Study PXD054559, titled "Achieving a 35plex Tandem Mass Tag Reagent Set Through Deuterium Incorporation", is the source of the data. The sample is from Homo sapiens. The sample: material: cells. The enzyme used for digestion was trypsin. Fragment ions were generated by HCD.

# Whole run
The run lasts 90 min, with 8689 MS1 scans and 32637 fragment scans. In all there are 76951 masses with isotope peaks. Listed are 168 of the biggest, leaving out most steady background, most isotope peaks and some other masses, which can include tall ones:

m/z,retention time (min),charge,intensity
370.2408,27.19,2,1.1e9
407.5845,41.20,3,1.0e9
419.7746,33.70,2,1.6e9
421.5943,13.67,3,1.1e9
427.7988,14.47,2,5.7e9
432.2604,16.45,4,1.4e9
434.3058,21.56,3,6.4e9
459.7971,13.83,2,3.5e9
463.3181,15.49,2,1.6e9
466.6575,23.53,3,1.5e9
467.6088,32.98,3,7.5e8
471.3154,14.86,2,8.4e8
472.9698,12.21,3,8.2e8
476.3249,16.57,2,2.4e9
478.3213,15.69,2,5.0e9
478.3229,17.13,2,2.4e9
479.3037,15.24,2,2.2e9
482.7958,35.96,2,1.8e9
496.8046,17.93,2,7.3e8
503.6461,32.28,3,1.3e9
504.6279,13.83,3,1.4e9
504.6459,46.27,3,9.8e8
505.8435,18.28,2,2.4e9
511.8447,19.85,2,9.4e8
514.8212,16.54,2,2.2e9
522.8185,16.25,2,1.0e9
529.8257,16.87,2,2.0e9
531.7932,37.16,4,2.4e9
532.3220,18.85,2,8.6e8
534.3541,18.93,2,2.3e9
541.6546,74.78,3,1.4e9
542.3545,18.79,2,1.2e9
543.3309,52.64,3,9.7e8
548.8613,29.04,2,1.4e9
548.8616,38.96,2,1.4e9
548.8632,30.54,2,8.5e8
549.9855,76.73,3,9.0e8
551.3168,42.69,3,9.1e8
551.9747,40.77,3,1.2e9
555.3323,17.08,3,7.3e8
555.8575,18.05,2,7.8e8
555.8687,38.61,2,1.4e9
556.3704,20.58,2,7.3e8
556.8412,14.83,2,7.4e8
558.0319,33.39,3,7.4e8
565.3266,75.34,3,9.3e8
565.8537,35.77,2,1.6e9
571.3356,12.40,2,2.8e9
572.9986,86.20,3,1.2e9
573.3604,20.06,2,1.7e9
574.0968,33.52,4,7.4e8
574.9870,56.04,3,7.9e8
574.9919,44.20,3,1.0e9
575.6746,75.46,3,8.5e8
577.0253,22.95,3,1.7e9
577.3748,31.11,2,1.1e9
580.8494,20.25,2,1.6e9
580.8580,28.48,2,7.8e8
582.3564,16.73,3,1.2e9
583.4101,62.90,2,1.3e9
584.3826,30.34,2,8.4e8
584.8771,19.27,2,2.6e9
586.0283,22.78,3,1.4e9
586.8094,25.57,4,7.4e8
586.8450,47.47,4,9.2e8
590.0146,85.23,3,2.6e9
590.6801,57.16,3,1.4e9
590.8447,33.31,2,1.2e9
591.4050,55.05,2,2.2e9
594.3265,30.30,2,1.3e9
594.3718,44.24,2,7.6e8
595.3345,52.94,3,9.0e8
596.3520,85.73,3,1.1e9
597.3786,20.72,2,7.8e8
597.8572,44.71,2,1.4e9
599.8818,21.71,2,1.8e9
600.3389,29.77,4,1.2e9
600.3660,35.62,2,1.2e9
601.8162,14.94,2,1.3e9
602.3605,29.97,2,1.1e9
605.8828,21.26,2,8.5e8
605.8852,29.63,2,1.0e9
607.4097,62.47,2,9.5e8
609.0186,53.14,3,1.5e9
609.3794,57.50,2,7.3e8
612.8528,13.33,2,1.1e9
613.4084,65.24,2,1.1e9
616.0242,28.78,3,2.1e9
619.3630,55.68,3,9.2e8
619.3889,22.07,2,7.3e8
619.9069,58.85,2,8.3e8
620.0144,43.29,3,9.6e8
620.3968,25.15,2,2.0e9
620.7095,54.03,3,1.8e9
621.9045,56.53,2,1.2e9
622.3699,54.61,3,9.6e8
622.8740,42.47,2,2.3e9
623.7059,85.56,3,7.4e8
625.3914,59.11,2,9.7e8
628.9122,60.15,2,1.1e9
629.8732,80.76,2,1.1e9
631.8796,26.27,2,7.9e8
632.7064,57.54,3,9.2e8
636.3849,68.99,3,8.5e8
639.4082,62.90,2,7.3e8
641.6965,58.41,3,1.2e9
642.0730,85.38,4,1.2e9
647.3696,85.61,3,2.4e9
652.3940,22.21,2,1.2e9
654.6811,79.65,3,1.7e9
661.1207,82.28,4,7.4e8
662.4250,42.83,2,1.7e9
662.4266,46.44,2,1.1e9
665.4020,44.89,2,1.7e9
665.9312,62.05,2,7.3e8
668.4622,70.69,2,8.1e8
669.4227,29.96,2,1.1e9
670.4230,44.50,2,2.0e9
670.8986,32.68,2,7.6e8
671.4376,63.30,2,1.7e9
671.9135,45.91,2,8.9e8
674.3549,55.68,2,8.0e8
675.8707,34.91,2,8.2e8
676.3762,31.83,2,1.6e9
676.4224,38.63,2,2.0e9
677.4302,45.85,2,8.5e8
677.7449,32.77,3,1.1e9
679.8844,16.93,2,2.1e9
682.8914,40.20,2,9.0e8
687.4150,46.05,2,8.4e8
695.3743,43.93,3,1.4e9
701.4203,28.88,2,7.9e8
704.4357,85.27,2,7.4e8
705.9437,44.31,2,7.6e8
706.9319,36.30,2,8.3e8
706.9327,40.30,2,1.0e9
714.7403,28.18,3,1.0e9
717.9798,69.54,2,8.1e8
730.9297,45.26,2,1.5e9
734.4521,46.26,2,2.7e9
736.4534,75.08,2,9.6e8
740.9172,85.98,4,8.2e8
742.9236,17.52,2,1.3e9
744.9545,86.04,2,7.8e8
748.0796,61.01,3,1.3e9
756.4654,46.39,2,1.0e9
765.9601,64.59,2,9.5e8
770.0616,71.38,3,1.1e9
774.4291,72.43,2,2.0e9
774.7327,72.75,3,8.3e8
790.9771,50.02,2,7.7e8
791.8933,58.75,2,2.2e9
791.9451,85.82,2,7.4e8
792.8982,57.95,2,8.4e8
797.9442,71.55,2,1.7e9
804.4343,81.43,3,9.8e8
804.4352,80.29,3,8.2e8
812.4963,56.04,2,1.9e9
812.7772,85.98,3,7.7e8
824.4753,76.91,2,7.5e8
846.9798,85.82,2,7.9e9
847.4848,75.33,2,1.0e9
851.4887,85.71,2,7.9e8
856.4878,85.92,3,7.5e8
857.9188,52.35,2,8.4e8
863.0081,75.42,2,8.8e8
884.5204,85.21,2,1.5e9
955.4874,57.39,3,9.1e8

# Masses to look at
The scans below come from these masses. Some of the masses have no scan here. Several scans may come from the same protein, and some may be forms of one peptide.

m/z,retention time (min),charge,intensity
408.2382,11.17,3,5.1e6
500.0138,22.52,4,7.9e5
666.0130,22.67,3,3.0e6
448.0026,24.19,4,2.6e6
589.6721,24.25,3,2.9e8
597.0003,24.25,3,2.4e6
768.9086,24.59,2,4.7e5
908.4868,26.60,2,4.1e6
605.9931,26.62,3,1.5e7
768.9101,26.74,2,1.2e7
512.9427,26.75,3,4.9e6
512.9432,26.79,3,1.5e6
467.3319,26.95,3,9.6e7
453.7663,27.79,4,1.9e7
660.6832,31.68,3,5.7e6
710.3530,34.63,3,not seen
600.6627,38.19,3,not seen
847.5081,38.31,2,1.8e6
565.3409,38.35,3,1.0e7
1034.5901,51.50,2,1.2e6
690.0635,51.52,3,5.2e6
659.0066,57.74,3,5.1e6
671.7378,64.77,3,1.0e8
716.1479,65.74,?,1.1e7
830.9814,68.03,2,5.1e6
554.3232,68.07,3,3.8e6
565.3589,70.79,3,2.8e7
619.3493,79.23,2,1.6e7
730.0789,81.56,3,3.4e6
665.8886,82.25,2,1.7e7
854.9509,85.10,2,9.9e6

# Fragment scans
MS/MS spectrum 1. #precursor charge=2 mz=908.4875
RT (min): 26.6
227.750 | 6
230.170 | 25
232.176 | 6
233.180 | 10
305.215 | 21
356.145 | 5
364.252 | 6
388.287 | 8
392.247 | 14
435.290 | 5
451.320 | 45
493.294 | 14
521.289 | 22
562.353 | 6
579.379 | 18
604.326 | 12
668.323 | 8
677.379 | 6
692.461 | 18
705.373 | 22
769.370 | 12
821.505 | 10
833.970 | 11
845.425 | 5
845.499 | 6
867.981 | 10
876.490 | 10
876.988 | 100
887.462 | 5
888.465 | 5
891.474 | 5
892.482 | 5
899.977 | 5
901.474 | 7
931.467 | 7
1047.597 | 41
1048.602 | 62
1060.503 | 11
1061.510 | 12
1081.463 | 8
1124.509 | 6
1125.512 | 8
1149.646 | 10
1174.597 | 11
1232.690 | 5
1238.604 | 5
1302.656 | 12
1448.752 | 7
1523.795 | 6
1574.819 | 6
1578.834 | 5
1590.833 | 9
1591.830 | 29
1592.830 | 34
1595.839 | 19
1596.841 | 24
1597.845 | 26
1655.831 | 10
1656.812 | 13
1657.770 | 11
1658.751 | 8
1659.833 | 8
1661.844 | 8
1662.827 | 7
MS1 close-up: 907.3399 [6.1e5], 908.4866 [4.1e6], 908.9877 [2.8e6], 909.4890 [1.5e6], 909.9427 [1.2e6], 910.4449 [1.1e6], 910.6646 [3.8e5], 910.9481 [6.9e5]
Identified fragments: 305.215 (intact tag), 356.145 (int. PEE), 364.252 (a1), 392.247 (b1), 451.320 (y1), 493.294 (a2), 521.289 (b2), 562.353 (y2-NH3), 579.379 (y2), 604.326 (b3-CH4SO), 668.323 (b3), 692.461 (y3), 705.373 (b4-CH4SO), 769.370 (b4), 821.505 (y4), 876.490 (parent-CH4SO++), 899.977 (parent-NH3++), 931.467 (b6-CH4SO), 1047.597 (y6), 1124.509 (b7)
Possible peptides:
#1 (tmtpro)-SEM(ox)TPEELQK(tmtpro) (0.99)

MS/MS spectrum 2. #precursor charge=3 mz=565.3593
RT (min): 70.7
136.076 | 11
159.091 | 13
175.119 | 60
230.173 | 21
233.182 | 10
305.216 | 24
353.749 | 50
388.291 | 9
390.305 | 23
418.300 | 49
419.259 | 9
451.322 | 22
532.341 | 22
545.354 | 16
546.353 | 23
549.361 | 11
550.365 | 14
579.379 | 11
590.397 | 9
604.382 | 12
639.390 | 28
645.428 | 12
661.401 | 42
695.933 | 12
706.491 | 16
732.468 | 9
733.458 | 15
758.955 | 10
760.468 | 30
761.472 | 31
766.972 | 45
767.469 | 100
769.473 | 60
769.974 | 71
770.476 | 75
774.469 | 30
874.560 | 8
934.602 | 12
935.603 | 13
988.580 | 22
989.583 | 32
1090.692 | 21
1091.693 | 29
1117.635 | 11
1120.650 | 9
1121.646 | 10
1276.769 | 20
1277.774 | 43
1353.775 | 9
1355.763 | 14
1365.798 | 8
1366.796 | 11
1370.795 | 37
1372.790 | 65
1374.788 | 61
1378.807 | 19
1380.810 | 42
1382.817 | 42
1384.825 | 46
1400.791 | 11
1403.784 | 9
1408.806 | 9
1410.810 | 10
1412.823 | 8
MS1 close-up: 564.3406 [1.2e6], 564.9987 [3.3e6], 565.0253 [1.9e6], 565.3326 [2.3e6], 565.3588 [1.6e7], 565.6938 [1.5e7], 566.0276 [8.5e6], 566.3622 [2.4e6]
Identified fragments: 159.091 (immonium W), 175.119 (y1), 305.216 (intact tag), 353.749 (y3++), 390.305 (a1), 418.300 (b1), 590.397 (y2-NH3), 604.382 (b2), 661.401 (b3), 706.491 (y3), 760.468 (b4), 934.602 (y5), 935.603 (y5 isotope), 988.580 (b6), 1090.692 (y7), 1091.693 (y7 isotope), 1276.769 (y8)
Possible peptides:
#1 (tmtpro)-LWGVIDVK(tmtpro)R (0.99)

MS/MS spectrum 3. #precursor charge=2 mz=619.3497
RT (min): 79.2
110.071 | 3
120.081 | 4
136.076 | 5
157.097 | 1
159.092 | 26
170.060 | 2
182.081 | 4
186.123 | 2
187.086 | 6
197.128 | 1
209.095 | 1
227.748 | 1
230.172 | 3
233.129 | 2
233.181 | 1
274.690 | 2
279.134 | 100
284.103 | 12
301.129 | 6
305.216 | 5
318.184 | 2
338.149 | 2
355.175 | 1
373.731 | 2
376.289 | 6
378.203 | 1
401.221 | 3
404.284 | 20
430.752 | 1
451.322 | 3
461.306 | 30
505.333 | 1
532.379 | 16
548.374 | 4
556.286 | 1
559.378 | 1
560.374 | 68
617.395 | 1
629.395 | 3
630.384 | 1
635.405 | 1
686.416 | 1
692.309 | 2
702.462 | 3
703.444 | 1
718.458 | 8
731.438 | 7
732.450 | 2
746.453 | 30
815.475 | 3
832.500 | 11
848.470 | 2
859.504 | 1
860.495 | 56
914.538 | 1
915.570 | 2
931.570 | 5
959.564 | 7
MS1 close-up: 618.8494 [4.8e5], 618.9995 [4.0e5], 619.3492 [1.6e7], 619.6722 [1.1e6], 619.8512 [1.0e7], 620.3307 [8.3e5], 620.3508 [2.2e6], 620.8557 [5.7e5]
Identified fragments: 136.076 (immonium Y), 157.097 (int. GV), 159.092 (immonium W), 182.081 (y1), 197.128 (int. VP), 279.134 (y2), 301.129 (int. WN), 305.216 (intact tag), 376.289 (a1), 378.203 (y3), 404.284 (b1), 461.306 (b2), 532.379 (a3), 560.374 (b3), 718.458 (a4), 746.453 (b4), 832.500 (a5), 860.495 (b5), 931.570 (a6), 959.564 (b6)
Possible peptides:
#1 (tmtpro)-VGVWNVPY (0.99)

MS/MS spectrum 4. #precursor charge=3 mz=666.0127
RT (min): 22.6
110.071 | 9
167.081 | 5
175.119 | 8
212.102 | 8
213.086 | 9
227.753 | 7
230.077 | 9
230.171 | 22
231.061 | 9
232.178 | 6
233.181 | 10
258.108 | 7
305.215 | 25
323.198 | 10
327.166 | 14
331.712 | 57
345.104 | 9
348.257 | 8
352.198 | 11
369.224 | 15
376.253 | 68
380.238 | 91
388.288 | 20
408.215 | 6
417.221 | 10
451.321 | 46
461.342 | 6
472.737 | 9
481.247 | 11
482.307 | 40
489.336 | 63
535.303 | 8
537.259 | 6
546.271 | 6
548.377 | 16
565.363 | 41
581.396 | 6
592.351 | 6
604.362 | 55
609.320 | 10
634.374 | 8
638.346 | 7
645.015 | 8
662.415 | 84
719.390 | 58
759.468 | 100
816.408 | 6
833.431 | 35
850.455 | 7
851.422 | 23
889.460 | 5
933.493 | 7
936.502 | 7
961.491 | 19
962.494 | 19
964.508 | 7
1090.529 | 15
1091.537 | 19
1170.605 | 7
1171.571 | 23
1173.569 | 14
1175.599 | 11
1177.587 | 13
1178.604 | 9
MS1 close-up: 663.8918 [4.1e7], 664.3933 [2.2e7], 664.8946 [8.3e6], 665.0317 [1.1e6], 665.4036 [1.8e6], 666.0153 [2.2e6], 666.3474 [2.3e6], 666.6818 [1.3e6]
Identified fragments: 212.102 (int. PN), 230.077 (int. DN), 231.061 (int. DD), 258.108 (int. QE), 305.215 (intact tag), 323.198 (y3-NH3++), 331.712 (y3++), 345.104 (int. DDN), 348.257 (a1), 376.253 (b1), 380.238 (y4++), 451.321 (y1), 461.342 (a2), 489.336 (b2), 565.363 (y2), 604.362 (b3), 662.415 (y3), 719.390 (b4), 759.468 (y4), 816.408 (b5-NH3), 833.431 (b5), 933.493 (a6), 961.491 (b6), 962.494 (b6 isotope), 1090.529 (b7), 1091.537 (b7 isotope), 1173.569 (b8-CH4SO)
Possible peptides:
#1 (tmtpro)-AIDDNQEM(ox)PPNK(tmtpro) (0.99)

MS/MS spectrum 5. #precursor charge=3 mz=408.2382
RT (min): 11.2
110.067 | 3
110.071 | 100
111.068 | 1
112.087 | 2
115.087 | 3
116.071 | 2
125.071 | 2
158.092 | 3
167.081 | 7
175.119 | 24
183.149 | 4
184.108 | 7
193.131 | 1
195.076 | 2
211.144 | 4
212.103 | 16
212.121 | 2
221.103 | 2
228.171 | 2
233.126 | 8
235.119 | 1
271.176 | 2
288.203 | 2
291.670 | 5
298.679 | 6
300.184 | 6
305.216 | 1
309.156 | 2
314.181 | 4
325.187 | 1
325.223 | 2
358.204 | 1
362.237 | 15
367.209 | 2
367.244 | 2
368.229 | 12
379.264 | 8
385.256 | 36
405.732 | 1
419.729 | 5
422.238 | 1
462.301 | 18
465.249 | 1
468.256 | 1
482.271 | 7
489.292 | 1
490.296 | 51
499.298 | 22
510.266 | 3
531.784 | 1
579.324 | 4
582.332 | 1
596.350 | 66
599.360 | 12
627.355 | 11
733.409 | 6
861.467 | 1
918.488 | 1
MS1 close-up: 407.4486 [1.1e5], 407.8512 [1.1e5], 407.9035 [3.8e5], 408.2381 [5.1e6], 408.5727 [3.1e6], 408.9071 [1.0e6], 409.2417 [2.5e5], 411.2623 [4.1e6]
Identified fragments: 110.071 (immonium H), 112.087 (immonium R-NH3), 158.092 (y1-NH3), 175.119 (y1), 183.149 (int. PL-CO), 184.108 (int. PN-CO), 193.131 (y3++), 211.144 (int. PL), 212.103 (int. PN), 235.119 (int. HP), 271.176 (y2-NH3), 288.203 (y2), 298.679 (y5++), 305.216 (intact tag), 309.156 (int. PNP), 314.181 (b3++), 325.187 (int. NPL), 362.237 (b1), 367.209 (y6++), 367.244 (y3-H2O), 368.229 (y3-NH3), 385.256 (y3), 419.729 (b5++), 422.238 (int. PNPL), 462.301 (a2), 468.256 (b6++), 482.271 (y4-NH3), 490.296 (b2), 499.298 (y4), 579.324 (y5-NH3), 596.350 (y5), 599.360 (a3), 627.355 (b3), 733.409 (y6), 861.467 (y7)
Possible peptides:
#1 (tmtpro)-GQHPNPLR (0.99)

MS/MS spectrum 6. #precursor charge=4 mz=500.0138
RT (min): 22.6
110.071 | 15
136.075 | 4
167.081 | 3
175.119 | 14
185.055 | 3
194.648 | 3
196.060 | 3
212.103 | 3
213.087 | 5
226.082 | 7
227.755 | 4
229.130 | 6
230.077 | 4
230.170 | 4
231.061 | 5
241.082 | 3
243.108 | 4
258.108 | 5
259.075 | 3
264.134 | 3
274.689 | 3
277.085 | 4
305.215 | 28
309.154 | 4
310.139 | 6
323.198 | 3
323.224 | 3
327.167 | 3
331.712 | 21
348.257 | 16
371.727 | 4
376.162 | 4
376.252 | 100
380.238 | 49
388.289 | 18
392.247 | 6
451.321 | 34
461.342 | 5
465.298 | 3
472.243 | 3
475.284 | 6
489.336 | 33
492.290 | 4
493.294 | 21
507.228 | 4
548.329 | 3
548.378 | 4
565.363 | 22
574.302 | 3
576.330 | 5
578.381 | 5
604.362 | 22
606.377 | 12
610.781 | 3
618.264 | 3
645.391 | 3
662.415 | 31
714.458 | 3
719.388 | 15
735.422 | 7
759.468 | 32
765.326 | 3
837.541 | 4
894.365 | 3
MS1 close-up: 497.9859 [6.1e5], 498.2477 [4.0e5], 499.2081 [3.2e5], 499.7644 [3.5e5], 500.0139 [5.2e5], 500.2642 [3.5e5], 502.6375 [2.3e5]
Identified fragments: 212.103 (int. PN), 230.077 (int. DN), 231.061 (int. DD), 243.108 (int. NQ), 258.108 (int. QE), 259.075 (int. EM(ox)-H2O), 277.085 (int. EM(ox)), 305.215 (intact tag), 309.154 (int. PPN), 323.198 (y3-NH3++), 331.712 (y3++), 348.257 (a1), 371.727 (y4-NH3++), 376.252 (b1), 380.238 (y4++), 451.321 (y1), 461.342 (a2), 489.336 (b2), 565.363 (y2), 604.362 (b3), 645.391 (y3-NH3), 662.415 (y3), 719.388 (b4), 759.468 (y4)
Possible peptides:
#1 (tmtpro)-AIDDNQEM(ox)PPNK(tmtpro) at M+1 (0.98)

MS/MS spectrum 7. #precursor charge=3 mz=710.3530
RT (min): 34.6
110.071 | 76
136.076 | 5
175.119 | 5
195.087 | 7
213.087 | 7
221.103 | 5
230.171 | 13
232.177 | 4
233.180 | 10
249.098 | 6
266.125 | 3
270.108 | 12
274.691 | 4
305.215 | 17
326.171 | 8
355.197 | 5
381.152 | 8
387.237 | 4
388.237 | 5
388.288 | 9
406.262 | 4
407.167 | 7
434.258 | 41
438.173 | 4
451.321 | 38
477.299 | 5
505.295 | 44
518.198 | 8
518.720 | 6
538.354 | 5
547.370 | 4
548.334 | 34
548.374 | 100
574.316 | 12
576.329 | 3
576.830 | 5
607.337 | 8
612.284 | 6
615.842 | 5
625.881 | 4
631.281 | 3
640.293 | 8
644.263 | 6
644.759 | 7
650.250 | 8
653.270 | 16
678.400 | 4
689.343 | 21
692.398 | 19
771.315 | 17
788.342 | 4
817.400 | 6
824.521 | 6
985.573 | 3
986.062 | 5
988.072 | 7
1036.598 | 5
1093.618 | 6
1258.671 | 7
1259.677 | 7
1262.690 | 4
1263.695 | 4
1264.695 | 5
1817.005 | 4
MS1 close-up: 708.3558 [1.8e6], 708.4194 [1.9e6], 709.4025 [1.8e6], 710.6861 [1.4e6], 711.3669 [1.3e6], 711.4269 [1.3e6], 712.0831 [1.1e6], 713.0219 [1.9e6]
Identified fragments: 110.071 (immonium H), 136.076 (immonium Y), 195.087 (int. HG), 213.087 (int. PD), 266.125 (int. QH), 270.108 (int. GPD), 274.691 (y2++), 305.215 (intact tag), 326.171 (int. PDL), 381.152 (int. DQH), 406.262 (a1), 407.167 (int. HGPD), 434.258 (b1), 438.173 (int. DQHG), 451.321 (y1), 477.299 (a2), 505.295 (b2), 518.720 (b6++), 548.374 (y2), 607.337 (y8-NH3++), 615.842 (y8++), 644.263 (b9-H2O++), 644.759 (b9-NH3++), 653.270 (b9++), 771.315 (b4), 824.521 (y4), 1036.598 (y6), 1093.618 (y7)
Possible peptides:
#1 (tmtpro)-EAC(triox)DQHGPDLYPK(tmtpro) (0.90)

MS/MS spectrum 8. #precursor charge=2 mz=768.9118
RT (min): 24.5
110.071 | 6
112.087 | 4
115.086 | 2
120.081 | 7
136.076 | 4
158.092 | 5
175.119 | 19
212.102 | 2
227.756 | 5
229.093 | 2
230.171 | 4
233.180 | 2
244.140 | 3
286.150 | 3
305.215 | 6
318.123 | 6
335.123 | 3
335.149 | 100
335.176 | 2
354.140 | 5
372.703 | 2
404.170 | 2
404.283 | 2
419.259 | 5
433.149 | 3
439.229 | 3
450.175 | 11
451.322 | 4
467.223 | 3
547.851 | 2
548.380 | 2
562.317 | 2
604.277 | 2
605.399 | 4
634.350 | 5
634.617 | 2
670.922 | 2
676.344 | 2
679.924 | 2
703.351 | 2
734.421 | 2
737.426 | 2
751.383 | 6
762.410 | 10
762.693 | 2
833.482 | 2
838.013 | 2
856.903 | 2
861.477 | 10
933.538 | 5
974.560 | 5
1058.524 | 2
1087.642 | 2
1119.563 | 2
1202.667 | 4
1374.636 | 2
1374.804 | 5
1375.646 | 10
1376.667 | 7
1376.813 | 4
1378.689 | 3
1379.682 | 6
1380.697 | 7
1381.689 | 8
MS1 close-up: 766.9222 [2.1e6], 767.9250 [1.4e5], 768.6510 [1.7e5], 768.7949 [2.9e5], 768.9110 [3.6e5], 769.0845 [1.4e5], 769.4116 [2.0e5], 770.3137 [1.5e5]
Identified fragments: 112.087 (immonium R-NH3), 158.092 (y1-NH3), 175.119 (y1), 305.215 (intact tag), 318.123 (y2-NH3), 335.149 (y2), 419.259 (b1), 433.149 (y3-NH3), 450.175 (y3), 634.350 (b3), 676.344 (y5), 762.410 (b4), 833.482 (a5), 861.477 (b5), 974.560 (b6), 1087.642 (b7), 1202.667 (b8)
Possible peptides:
#1 (tmtpro)-NNTQVLIN(deam)C(cam)R (0.99)

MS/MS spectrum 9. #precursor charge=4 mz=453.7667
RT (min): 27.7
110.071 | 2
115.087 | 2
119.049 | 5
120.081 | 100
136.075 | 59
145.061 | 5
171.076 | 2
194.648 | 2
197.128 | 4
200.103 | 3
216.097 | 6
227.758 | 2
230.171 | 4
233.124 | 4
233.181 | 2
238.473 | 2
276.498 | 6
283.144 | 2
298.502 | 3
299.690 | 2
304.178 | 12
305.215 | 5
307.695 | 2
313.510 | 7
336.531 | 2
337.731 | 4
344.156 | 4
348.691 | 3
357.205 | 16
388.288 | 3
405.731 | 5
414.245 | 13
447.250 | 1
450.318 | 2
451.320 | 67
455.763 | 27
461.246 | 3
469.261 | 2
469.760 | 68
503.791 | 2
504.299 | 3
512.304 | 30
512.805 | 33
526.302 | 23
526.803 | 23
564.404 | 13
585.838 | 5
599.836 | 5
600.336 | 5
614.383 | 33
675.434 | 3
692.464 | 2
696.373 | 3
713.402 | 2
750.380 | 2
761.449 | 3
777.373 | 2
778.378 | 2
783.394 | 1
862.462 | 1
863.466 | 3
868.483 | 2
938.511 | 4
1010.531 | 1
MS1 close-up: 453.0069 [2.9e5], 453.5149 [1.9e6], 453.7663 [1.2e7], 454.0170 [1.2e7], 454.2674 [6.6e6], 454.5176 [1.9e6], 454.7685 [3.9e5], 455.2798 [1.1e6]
Identified fragments: 110.071 (immonium H), 120.081 (immonium F), 136.075 (immonium Y), 238.473 (b3+++), 299.690 (b2++), 305.215 (intact tag), 307.695 (y2++), 313.510 (b5+++), 348.691 (b3-NH3++), 357.205 (b3++), 405.731 (b4++), 451.320 (y1), 461.246 (b5-NH3++), 469.760 (b5++), 526.302 (b6++), 526.803 (b6++ isotope), 599.836 (b7++), 600.336 (b7++ isotope), 614.383 (y2), 696.373 (b3-NH3), 713.402 (b3), 761.449 (y3), 938.511 (b5)
Possible peptides:
#1 (tmtpro)-HRDPQLFYK(tmtpro) (0.99)

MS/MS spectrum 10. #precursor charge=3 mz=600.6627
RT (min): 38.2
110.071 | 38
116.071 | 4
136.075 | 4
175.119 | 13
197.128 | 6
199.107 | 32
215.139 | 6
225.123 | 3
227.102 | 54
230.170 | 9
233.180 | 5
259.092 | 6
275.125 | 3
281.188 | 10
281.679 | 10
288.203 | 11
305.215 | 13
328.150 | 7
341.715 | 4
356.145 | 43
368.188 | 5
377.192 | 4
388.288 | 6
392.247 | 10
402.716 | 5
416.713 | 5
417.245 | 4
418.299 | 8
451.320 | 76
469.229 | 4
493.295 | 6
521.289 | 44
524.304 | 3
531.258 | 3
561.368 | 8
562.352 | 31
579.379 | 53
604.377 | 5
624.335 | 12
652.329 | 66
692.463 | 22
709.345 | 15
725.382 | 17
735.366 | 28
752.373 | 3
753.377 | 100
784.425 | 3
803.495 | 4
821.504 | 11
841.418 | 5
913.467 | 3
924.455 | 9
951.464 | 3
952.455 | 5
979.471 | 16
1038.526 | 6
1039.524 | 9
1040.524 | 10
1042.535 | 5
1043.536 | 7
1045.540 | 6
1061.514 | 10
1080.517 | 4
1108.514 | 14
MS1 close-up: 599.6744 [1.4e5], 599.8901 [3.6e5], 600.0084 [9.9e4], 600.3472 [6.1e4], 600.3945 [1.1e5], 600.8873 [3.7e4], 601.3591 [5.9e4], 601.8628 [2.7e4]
Against scan 1, the neutral mass is about 15.99 Da lighter. Shared peaks include that scan's b1, b2, y1, y2, y3 and y4. Shifted by that mass: that scan's b3 to 652.329, b4 to 753.377, b7 to 1108.514.
Identified fragments: 199.107 (int. TP), 227.102 (int. PE), 259.092 (int. EE), 281.679 (y2-NH3++), 305.215 (intact tag), 328.150 (int. TPE), 356.145 (int. PEE), 392.247 (b1), 451.320 (y1), 469.229 (int. PEEL), 493.295 (a2), 521.289 (b2), 524.304 (y6++), 561.368 (y2-H2O), 562.352 (y2-NH3), 579.379 (y2), 624.335 (a3), 652.329 (b3), 692.463 (y3), 725.382 (a4), 735.366 (b4-H2O), 753.377 (b4), 803.495 (y4-H2O), 821.504 (y4), 979.471 (b6), 1080.517 (a7), 1108.514 (b7)
Possible peptides:
#1 (tmtpro)-SEMTPEELQK(tmtpro) (0.99)

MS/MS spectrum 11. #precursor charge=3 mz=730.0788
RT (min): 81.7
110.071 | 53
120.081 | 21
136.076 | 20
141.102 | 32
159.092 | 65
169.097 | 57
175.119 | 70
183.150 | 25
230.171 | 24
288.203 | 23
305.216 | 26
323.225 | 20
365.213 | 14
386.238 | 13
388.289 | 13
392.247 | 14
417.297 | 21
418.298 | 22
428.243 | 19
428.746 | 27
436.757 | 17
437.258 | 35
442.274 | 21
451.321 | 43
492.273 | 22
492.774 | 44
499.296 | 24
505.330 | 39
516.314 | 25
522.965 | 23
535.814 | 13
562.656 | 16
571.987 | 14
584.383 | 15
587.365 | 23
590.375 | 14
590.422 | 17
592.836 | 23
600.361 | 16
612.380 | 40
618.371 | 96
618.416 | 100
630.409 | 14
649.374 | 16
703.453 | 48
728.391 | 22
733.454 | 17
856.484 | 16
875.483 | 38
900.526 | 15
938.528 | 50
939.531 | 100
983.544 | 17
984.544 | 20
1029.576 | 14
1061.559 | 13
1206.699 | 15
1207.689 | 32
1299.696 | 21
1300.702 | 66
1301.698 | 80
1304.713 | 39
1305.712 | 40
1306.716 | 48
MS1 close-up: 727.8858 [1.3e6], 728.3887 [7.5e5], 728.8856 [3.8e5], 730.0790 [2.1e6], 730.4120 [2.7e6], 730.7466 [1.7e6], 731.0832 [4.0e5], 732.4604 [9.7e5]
Identified fragments: 110.071 (immonium H), 159.092 (immonium W), 175.119 (y1), 288.203 (y2), 305.216 (intact tag), 428.243 (b5++), 442.274 (b1), 492.273 (b6++), 499.296 (b2), 516.314 (y4), 584.383 (a3), 612.380 (b3), 728.391 (y6), 938.528 (y8), 983.544 (b6), 984.544 (b6 isotope)
Possible peptides:
#1 (tmtpro)-HGLWGQPAVPLPDVELR (0.99)

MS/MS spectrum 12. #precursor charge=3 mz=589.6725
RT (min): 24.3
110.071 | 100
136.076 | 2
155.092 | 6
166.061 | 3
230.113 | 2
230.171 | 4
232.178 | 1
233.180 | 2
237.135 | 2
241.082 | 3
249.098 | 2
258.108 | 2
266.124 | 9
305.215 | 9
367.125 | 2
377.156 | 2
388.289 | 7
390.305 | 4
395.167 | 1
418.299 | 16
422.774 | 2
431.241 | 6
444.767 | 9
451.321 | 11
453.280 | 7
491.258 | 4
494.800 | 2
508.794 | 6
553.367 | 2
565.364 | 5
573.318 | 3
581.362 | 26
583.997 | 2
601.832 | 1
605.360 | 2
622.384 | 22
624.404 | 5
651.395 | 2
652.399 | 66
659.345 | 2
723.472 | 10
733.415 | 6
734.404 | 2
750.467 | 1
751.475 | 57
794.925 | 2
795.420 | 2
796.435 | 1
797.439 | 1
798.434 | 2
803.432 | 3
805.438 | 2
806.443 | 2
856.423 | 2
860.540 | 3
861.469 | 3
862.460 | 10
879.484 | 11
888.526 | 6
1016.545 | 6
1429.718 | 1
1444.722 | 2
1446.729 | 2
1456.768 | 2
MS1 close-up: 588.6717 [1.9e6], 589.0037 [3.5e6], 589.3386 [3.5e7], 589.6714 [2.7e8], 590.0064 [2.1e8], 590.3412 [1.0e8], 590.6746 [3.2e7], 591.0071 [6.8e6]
Identified fragments: 110.071 (immonium H), 136.076 (immonium Y), 230.113 (int. QE-CO), 237.135 (int. VH), 258.108 (int. QE), 266.124 (int. HQ), 305.215 (intact tag), 377.156 (int. HQE-H2O), 390.305 (a1), 395.167 (int. HQE), 418.299 (b1), 431.241 (y5-H2O++), 444.767 (b5++), 451.321 (y1), 508.794 (b6++), 553.367 (a2), 565.364 (y2), 573.318 (b7++), 581.362 (b2), 583.997 (parent-NH3+++), 601.832 (b8++), 605.360 (y3-NH3), 622.384 (y3), 624.404 (a3), 652.399 (b3), 723.472 (a4), 733.415 (y4-H2O), 734.404 (y4-NH3), 751.475 (b4), 861.469 (y5-H2O), 862.460 (y5-NH3), 879.484 (y5), 888.526 (b5), 1016.545 (y6)
Possible peptides:
#1 (tmtpro)-LYAVHQEGNK(tmtpro) (0.99)

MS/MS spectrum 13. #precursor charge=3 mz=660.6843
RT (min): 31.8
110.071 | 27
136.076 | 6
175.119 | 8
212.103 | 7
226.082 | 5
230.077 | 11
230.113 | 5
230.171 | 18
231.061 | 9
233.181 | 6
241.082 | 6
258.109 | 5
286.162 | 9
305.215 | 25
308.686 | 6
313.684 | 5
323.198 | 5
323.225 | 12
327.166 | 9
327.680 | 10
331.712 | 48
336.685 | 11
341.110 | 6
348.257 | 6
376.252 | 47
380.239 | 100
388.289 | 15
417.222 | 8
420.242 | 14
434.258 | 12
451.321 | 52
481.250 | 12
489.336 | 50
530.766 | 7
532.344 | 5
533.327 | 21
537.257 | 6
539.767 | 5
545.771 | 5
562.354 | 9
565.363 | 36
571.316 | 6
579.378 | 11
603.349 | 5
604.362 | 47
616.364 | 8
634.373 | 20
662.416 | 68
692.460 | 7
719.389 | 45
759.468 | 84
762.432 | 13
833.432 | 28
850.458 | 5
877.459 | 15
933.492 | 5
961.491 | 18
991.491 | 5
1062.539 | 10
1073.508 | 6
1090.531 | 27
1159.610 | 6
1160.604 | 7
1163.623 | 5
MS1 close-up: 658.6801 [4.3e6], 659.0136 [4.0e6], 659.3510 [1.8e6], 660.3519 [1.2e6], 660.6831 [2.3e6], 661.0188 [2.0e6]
Compared with scan 4, the neutral mass is about 15.99 Da lighter. Recurring here: scan 4's b6, b7, y1, y2, y3, y3++, y4 and y4++.
Identified fragments: 212.103 (int. PN), 230.077 (int. DN), 230.113 (int. QE-CO), 231.061 (int. DD), 258.109 (int. QE), 305.215 (intact tag), 323.198 (y3-NH3++), 331.712 (y3++), 348.257 (a1), 376.252 (b1), 380.239 (y4++), 451.321 (y1), 489.336 (b2), 565.363 (y2), 604.362 (b3), 662.416 (y3), 719.389 (b4), 759.468 (y4), 833.432 (b5), 933.492 (a6), 961.491 (b6), 1062.539 (a7), 1073.508 (b7-NH3), 1090.531 (b7)
Possible peptides:
#1 (tmtpro)-AIDDNQEMPPNK(tmtpro) (0.99)

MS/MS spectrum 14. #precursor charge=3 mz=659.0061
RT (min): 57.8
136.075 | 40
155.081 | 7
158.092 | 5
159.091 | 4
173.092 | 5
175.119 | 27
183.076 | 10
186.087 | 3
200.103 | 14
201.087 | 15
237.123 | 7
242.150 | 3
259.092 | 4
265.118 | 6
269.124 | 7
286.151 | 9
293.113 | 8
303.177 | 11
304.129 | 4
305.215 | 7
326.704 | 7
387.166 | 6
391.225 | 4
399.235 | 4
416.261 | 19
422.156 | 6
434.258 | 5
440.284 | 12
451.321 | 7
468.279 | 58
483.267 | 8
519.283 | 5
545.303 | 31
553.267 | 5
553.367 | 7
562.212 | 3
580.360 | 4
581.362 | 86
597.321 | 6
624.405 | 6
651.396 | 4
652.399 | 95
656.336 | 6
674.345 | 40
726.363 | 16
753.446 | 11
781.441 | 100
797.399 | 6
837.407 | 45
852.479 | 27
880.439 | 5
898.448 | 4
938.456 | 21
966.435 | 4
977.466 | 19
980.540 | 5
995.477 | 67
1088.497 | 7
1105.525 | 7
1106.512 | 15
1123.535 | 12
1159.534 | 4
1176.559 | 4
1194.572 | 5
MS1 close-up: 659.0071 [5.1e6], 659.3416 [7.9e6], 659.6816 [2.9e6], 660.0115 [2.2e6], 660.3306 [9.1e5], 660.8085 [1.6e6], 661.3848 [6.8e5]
Identified fragments: 136.075 (immonium Y), 158.092 (y1-NH3), 173.092 (int. AE-CO), 175.119 (y1), 183.076 (int. AE-H2O), 186.087 (int. QG), 200.103 (int. AQ), 201.087 (int. AE), 237.123 (int. TY-CO), 242.150 (int. LQ), 259.092 (int. EE), 265.118 (int. TY), 286.151 (y2-NH3), 293.113 (int. YE), 303.177 (y2), 305.215 (intact tag), 399.235 (y3-NH3), 416.261 (y3), 422.156 (int. YEE), 440.284 (a1), 468.279 (b1), 545.303 (y4), 553.267 (y9-H2O++), 553.367 (a2), 581.362 (b2), 624.405 (a3), 652.399 (b3), 656.336 (y5-H2O), 674.345 (y5), 753.446 (a4), 781.441 (b4), 837.407 (y6), 852.479 (b5), 938.456 (y7), 977.466 (y8-H2O), 980.540 (b6), 995.477 (y8), 1105.525 (y9-H2O), 1106.512 (y9-NH3), 1123.535 (y9), 1176.559 (y10-H2O), 1194.572 (y10)
Possible peptides:
#1 (tmtpro)-YLAEAQGTYEELQR (0.99)

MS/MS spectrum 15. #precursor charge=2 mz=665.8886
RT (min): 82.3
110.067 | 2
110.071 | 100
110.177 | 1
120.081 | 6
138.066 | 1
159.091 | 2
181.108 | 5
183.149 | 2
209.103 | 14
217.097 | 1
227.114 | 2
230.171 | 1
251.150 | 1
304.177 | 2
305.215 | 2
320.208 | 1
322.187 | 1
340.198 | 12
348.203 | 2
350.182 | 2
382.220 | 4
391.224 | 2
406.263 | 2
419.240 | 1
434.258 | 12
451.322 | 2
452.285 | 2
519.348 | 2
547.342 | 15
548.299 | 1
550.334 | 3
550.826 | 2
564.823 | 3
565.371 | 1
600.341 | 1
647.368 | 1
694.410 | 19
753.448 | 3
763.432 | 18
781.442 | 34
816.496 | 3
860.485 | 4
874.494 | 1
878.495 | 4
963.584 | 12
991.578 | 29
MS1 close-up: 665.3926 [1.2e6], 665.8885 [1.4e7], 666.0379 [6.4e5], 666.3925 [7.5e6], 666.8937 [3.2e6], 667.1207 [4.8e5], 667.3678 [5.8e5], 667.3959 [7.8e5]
Identified fragments: 110.071 (immonium H), 120.081 (immonium F), 181.108 (int. HA-CO), 209.103 (int. HA), 251.150 (int. LH), 305.215 (intact tag), 322.187 (y3-H2O), 340.198 (y3), 348.203 (int. PLH), 406.263 (a1), 419.240 (int. PLHA), 434.258 (b1), 519.348 (a2), 547.342 (b2), 550.334 (y5), 564.823 (b7++), 600.341 (b8++), 694.410 (b3), 753.448 (a4), 763.432 (b4-H2O), 781.442 (b4), 860.485 (b5-H2O), 878.495 (b5), 963.584 (a6), 991.578 (b6)
Possible peptides:
#1 (tmtpro)-ELFSPLHAL (0.99)

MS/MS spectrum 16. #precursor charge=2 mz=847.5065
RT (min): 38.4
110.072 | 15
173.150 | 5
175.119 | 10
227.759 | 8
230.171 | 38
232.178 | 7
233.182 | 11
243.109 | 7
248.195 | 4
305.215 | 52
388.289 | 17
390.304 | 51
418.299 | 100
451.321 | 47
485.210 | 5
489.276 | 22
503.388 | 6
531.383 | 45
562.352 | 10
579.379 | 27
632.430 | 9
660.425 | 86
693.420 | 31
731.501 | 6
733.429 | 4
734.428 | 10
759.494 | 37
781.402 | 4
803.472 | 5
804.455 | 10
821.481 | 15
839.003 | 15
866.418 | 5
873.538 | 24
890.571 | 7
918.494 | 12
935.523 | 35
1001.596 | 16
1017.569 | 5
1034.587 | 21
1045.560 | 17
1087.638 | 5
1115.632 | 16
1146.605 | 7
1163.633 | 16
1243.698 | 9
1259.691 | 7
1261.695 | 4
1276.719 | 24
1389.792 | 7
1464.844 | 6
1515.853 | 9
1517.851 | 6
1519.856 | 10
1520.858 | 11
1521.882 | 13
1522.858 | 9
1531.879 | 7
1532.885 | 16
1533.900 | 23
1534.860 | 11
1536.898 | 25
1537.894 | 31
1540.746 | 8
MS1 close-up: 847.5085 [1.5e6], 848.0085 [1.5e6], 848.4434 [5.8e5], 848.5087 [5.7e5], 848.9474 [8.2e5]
Identified fragments: 243.109 (int. NQ), 305.215 (intact tag), 390.304 (a1), 418.299 (b1), 451.321 (y1), 485.210 (int. NQNQ), 503.388 (a2), 531.383 (b2), 562.352 (y2-NH3), 579.379 (y2), 632.430 (a3), 660.425 (b3), 693.420 (y3), 731.501 (a4), 759.494 (b4), 803.472 (y4-H2O), 804.455 (y4-NH3), 821.481 (y4), 839.003 (parent-NH3++), 873.538 (b5), 918.494 (y5-NH3), 935.523 (y5), 1001.596 (b6), 1017.569 (y6-NH3), 1034.587 (y6), 1087.638 (a7), 1115.632 (b7), 1146.605 (y7-NH3), 1163.633 (y7), 1243.698 (b8), 1259.691 (y8-NH3), 1276.719 (y8)
Possible peptides:
#1 (tmtpro)-IIEVNQNQK(tmtpro) (0.99)

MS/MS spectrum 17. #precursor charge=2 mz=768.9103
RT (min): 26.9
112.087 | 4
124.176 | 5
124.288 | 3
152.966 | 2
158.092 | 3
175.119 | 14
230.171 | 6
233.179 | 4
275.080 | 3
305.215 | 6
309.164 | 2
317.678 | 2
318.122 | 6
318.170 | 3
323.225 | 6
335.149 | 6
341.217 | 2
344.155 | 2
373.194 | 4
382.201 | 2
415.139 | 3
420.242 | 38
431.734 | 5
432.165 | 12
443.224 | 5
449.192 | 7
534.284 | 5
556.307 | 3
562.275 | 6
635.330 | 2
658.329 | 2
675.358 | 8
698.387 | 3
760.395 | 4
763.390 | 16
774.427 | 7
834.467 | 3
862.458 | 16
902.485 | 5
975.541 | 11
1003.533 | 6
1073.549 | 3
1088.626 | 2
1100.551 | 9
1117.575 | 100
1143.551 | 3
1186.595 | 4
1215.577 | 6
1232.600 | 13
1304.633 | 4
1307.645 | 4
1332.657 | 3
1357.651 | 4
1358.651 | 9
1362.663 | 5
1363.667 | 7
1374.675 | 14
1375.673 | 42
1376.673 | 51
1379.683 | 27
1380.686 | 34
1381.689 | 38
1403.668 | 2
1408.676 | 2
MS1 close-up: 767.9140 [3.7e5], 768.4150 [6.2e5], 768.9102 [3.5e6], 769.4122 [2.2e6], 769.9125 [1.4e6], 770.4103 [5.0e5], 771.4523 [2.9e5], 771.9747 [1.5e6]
Identified fragments: 112.087 (immonium R-NH3), 158.092 (y1-NH3), 175.119 (y1), 275.080 (int. NC(cam)), 305.215 (intact tag), 318.122 (y2-NH3), 335.149 (y2), 341.217 (int. QVL), 344.155 (int. NTQ), 420.242 (b1), 432.165 (y3-NH3), 443.224 (int. NTQV), 449.192 (y3), 534.284 (b2), 562.275 (y4), 635.330 (b3), 658.329 (y5-NH3), 675.358 (y5), 760.395 (parent-NH3++), 763.390 (b4), 774.427 (y6), 834.467 (a5), 862.458 (b5), 902.485 (y7), 975.541 (b6), 1003.533 (y8), 1088.626 (b7), 1100.551 (y9-NH3), 1117.575 (y9)
Possible peptides:
#1 (tmtpro)-N(deam)NTQVLINC(cam)R (0.99)

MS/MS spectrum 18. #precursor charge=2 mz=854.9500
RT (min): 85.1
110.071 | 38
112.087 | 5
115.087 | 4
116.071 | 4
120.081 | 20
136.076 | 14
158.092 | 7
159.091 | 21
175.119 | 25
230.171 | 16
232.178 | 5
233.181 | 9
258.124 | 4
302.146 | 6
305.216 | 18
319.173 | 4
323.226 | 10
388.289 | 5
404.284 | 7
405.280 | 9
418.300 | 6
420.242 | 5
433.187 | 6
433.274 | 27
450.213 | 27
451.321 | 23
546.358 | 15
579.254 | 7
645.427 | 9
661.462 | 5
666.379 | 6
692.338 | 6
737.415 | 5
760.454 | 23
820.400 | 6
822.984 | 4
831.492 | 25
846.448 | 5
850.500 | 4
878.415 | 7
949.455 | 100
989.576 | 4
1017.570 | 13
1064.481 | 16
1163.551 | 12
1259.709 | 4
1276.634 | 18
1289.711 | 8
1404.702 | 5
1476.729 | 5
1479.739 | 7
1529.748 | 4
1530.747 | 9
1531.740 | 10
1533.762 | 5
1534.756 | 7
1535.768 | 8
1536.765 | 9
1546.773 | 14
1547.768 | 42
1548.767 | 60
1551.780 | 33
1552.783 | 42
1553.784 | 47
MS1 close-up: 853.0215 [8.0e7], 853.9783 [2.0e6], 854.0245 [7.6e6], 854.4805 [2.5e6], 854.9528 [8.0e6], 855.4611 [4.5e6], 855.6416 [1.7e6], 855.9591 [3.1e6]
Identified fragments: 112.087 (immonium R-NH3), 158.092 (y1-NH3), 159.091 (immonium W), 175.119 (y1), 258.124 (int. AW), 302.146 (y3-NH3), 305.216 (intact tag), 319.173 (y3), 405.280 (a1), 433.187 (y4-NH3), 433.274 (b1), 450.213 (y4), 546.358 (b2), 579.254 (y5), 645.427 (b3), 692.338 (y6), 760.454 (b4), 831.492 (b5), 846.448 (parent-NH3++), 878.415 (y7), 949.455 (y8), 989.576 (a6), 1017.570 (b6), 1064.481 (y9), 1163.551 (y10), 1259.709 (b8), 1276.634 (y11)
Possible peptides:
#1 (tmtpro)-QLVDAWIEMGSR (0.90)

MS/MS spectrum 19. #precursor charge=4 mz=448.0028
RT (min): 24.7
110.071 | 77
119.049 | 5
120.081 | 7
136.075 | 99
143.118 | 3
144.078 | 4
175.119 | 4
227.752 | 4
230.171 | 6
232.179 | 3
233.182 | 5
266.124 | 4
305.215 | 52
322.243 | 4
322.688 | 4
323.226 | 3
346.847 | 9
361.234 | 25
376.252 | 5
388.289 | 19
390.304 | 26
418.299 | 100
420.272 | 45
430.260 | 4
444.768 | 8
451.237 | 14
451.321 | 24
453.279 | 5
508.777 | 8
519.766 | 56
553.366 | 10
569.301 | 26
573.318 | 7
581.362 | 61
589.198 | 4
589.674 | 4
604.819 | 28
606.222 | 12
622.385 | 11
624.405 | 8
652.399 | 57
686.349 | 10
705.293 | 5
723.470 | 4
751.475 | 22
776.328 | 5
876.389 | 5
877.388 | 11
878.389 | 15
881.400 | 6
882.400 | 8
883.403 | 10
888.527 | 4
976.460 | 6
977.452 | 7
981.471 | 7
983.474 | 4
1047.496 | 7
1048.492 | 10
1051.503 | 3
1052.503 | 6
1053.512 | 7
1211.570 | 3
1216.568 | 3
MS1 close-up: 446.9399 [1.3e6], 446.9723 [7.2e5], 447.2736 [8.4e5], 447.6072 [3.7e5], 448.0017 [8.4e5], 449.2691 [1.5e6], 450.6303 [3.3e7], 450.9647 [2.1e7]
Relative to scan 12, this peptide measures about 21.99 Da heavier. Recurring here: scan 12's b1, b2, b3, b4, b5, b5++, y1 and y3.
Identified fragments: 110.071 (immonium H), 136.075 (immonium Y), 266.124 (int. HQ), 305.215 (intact tag), 346.847 (y6+++), 390.304 (a1), 418.299 (b1), 444.768 (b5++), 451.237 (y5++), 451.321 (y1), 519.766 (y6++), 553.366 (a2), 569.301 (y7++), 581.362 (b2), 604.819 (y8++), 622.385 (y3), 624.405 (a3), 652.399 (b3), 686.349 (y9++), 723.470 (a4), 751.475 (b4), 888.527 (b5)
Possible peptides:
#1 (tmtpro)-LYAVHQEGNK(tmtpro) and a sodium ion in place of a proton (+21.982 Da), position not fixed by the fragments (0.90)

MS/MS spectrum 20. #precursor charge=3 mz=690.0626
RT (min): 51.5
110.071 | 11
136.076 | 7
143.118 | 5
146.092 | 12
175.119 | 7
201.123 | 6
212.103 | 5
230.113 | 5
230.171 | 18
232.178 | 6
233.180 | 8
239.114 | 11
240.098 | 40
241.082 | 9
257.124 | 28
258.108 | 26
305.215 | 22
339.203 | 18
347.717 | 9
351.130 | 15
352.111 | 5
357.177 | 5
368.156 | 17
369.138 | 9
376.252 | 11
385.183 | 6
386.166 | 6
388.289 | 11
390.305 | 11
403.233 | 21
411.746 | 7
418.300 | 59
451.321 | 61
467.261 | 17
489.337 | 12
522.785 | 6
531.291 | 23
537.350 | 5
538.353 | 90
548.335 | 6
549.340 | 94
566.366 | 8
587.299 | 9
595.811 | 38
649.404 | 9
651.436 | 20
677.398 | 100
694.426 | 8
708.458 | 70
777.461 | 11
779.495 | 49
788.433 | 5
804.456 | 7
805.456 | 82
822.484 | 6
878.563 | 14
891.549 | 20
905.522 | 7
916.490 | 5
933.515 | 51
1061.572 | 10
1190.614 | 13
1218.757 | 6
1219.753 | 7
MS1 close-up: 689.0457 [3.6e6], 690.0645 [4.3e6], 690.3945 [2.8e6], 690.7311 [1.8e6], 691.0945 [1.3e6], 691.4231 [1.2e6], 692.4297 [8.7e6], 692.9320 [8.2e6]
Identified fragments: 201.123 (int. LS), 230.113 (int. QE-CO), 240.098 (int. QE-H2O), 257.124 (int. QQ), 258.108 (int. QE), 305.215 (intact tag), 357.177 (int. QEV), 368.156 (int. QQE-H2O), 385.183 (int. QQQ), 386.166 (int. QQE), 390.305 (a1), 418.300 (b1), 451.321 (y1), 538.353 (y2), 549.340 (b2), 649.404 (a3), 651.436 (y3), 677.398 (b3), 708.458 (y4), 777.461 (a4), 779.495 (y5), 788.433 (b4-NH3), 805.456 (b4), 878.563 (y6), 905.522 (a5), 916.490 (b5-NH3), 933.515 (b5), 1061.572 (b6), 1190.614 (b7)
Possible peptides:
#1 (tmtpro)-LMQQQQEVAGLSK(tmtpro) (0.99)

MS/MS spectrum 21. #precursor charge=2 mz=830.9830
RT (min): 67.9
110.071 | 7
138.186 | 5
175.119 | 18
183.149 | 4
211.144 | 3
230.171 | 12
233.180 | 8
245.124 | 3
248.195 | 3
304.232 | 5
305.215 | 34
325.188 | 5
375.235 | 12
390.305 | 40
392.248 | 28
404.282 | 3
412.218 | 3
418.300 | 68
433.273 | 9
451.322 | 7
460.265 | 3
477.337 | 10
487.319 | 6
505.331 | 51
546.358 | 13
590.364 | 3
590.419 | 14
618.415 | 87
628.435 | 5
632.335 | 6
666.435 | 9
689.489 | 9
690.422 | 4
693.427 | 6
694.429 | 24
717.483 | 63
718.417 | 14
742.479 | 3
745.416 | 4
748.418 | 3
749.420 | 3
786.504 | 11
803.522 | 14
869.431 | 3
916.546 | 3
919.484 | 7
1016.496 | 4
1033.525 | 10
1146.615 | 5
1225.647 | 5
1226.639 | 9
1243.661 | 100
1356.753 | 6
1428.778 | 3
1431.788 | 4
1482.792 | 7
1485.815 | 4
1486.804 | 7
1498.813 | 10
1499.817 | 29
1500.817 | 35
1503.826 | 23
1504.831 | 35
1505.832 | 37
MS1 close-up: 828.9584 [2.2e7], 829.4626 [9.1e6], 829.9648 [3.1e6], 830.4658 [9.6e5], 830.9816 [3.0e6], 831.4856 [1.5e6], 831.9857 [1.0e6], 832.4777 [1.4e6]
Identified fragments: 175.119 (y1), 245.124 (y2-NH3), 305.215 (intact tag), 325.188 (int. PLN), 375.235 (y3), 390.305 (a1), 412.218 (int. PLNS), 418.300 (b1), 628.435 (b3), 632.335 (y6), 742.479 (b4), 745.416 (y7), 916.546 (b6), 919.484 (y9), 1016.496 (y10-NH3), 1033.525 (y10), 1146.615 (y11), 1225.647 (y12-H2O), 1226.639 (y12-NH3), 1243.661 (y12)
Possible peptides:
#1 (tmtpro)-LPLNSSLGAELSR (0.99)

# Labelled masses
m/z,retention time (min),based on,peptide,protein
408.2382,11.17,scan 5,(tmtpro)-GQHPNPLR,PAFAH1B3
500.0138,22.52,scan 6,(tmtpro)-AIDDNQEM(ox)PPNK(tmtpro) at M+1,THOC2
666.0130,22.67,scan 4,(tmtpro)-AIDDNQEM(ox)PPNK(tmtpro),THOC2
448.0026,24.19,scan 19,"(tmtpro)-LYAVHQEGNK(tmtpro) plus a sodium ion in place of a proton (+21.982 Da), site not determined",CCT8
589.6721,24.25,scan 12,(tmtpro)-LYAVHQEGNK(tmtpro),CCT8
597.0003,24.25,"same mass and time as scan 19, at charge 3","(tmtpro)-LYAVHQEGNK(tmtpro) and a sodium ion in place of a proton (+21.982 Da), position not fixed by the fragments",CCT8
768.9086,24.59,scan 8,(tmtpro)-NNTQVLIN(deam)C(cam)R,SNRPD2
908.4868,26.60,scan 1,(tmtpro)-SEM(ox)TPEELQK(tmtpro),SNRPD2
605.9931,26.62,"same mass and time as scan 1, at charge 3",(tmtpro)-SEM(ox)TPEELQK(tmtpro),SNRPD2
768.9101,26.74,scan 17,(tmtpro)-N(deam)NTQVLINC(cam)R,SNRPD2
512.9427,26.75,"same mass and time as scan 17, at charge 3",(tmtpro)-N(deam)NTQVLINC(cam)R,SNRPD2
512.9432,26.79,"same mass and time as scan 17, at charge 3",(tmtpro)-N(deam)NTQVLINC(cam)R,SNRPD2
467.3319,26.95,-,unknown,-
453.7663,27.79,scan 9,(tmtpro)-HRDPQLFYK(tmtpro),VPS18
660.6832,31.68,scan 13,(tmtpro)-AIDDNQEMPPNK(tmtpro),THOC2
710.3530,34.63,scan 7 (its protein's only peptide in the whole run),(tmtpro)-EAC(triox)DQHGPDLYPK(tmtpro),CPOX (rests on one peptide)
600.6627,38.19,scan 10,(tmtpro)-SEMTPEELQK(tmtpro),SNRPD2
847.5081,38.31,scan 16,(tmtpro)-IIEVNQNQK(tmtpro),TRIM24
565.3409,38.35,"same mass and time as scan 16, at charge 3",(tmtpro)-IIEVNQNQK(tmtpro),TRIM24
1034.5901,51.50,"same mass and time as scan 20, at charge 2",(tmtpro)-LMQQQQEVAGLSK(tmtpro),TRIM24
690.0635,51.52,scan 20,(tmtpro)-LMQQQQEVAGLSK(tmtpro),TRIM24
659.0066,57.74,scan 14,(tmtpro)-YLAEAQGTYEELQR,POLG
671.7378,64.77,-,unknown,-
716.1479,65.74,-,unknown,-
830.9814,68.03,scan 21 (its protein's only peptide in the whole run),(tmtpro)-LPLNSSLGAELSR,CDK12 (rests on one peptide)
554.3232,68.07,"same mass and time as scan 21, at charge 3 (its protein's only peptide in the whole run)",(tmtpro)-LPLNSSLGAELSR,CDK12 (rests on one peptide)
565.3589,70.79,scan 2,(tmtpro)-LWGVIDVK(tmtpro)R,CHORDC1
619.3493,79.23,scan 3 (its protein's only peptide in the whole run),(tmtpro)-VGVWNVPY,PLOD1 (or a close relative) (rests on one peptide)
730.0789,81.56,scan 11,(tmtpro)-HGLWGQPAVPLPDVELR,POLG
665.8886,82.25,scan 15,(tmtpro)-ELFSPLHAL,PAFAH1B3 (or a close relative)
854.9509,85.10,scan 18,(tmtpro)-QLVDAWIEMGSR,VPS18

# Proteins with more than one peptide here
- Scans 1, 8, 10 and 17: 2 peptides of Small nuclear ribonucleoprotein Sm D2 (SNRPD2, P62316). These scans cover residues 9-18 and 38-47 of its 118 residues.
- Scans 5 and 15: 2 peptides of Platelet-activating factor acetylhydrolase IB subunit alpha1 (PAFAH1B3, Q15102). These scans cover residues 60-68 and 142-149 of its 231 residues. 1 of the peptides could also come from a close relative.
- Scans 9 and 18: 2 peptides of Vacuolar protein sorting-associated protein 18 homolog (VPS18, Q9P253). These scans cover residues 589-597 and 609-620 of its 973 residues.
- Scans 11 and 14: 2 peptides of DNA polymerase subunit gamma-1 (POLG, P54098). These scans cover residues 110-126 and 444-457 of its 1239 residues.
- Scans 16 and 20: 2 peptides of Transcription intermediary factor 1-alpha (TRIM24, O15164). These scans cover residues 295-303 and 342-354 of its 1050 residues.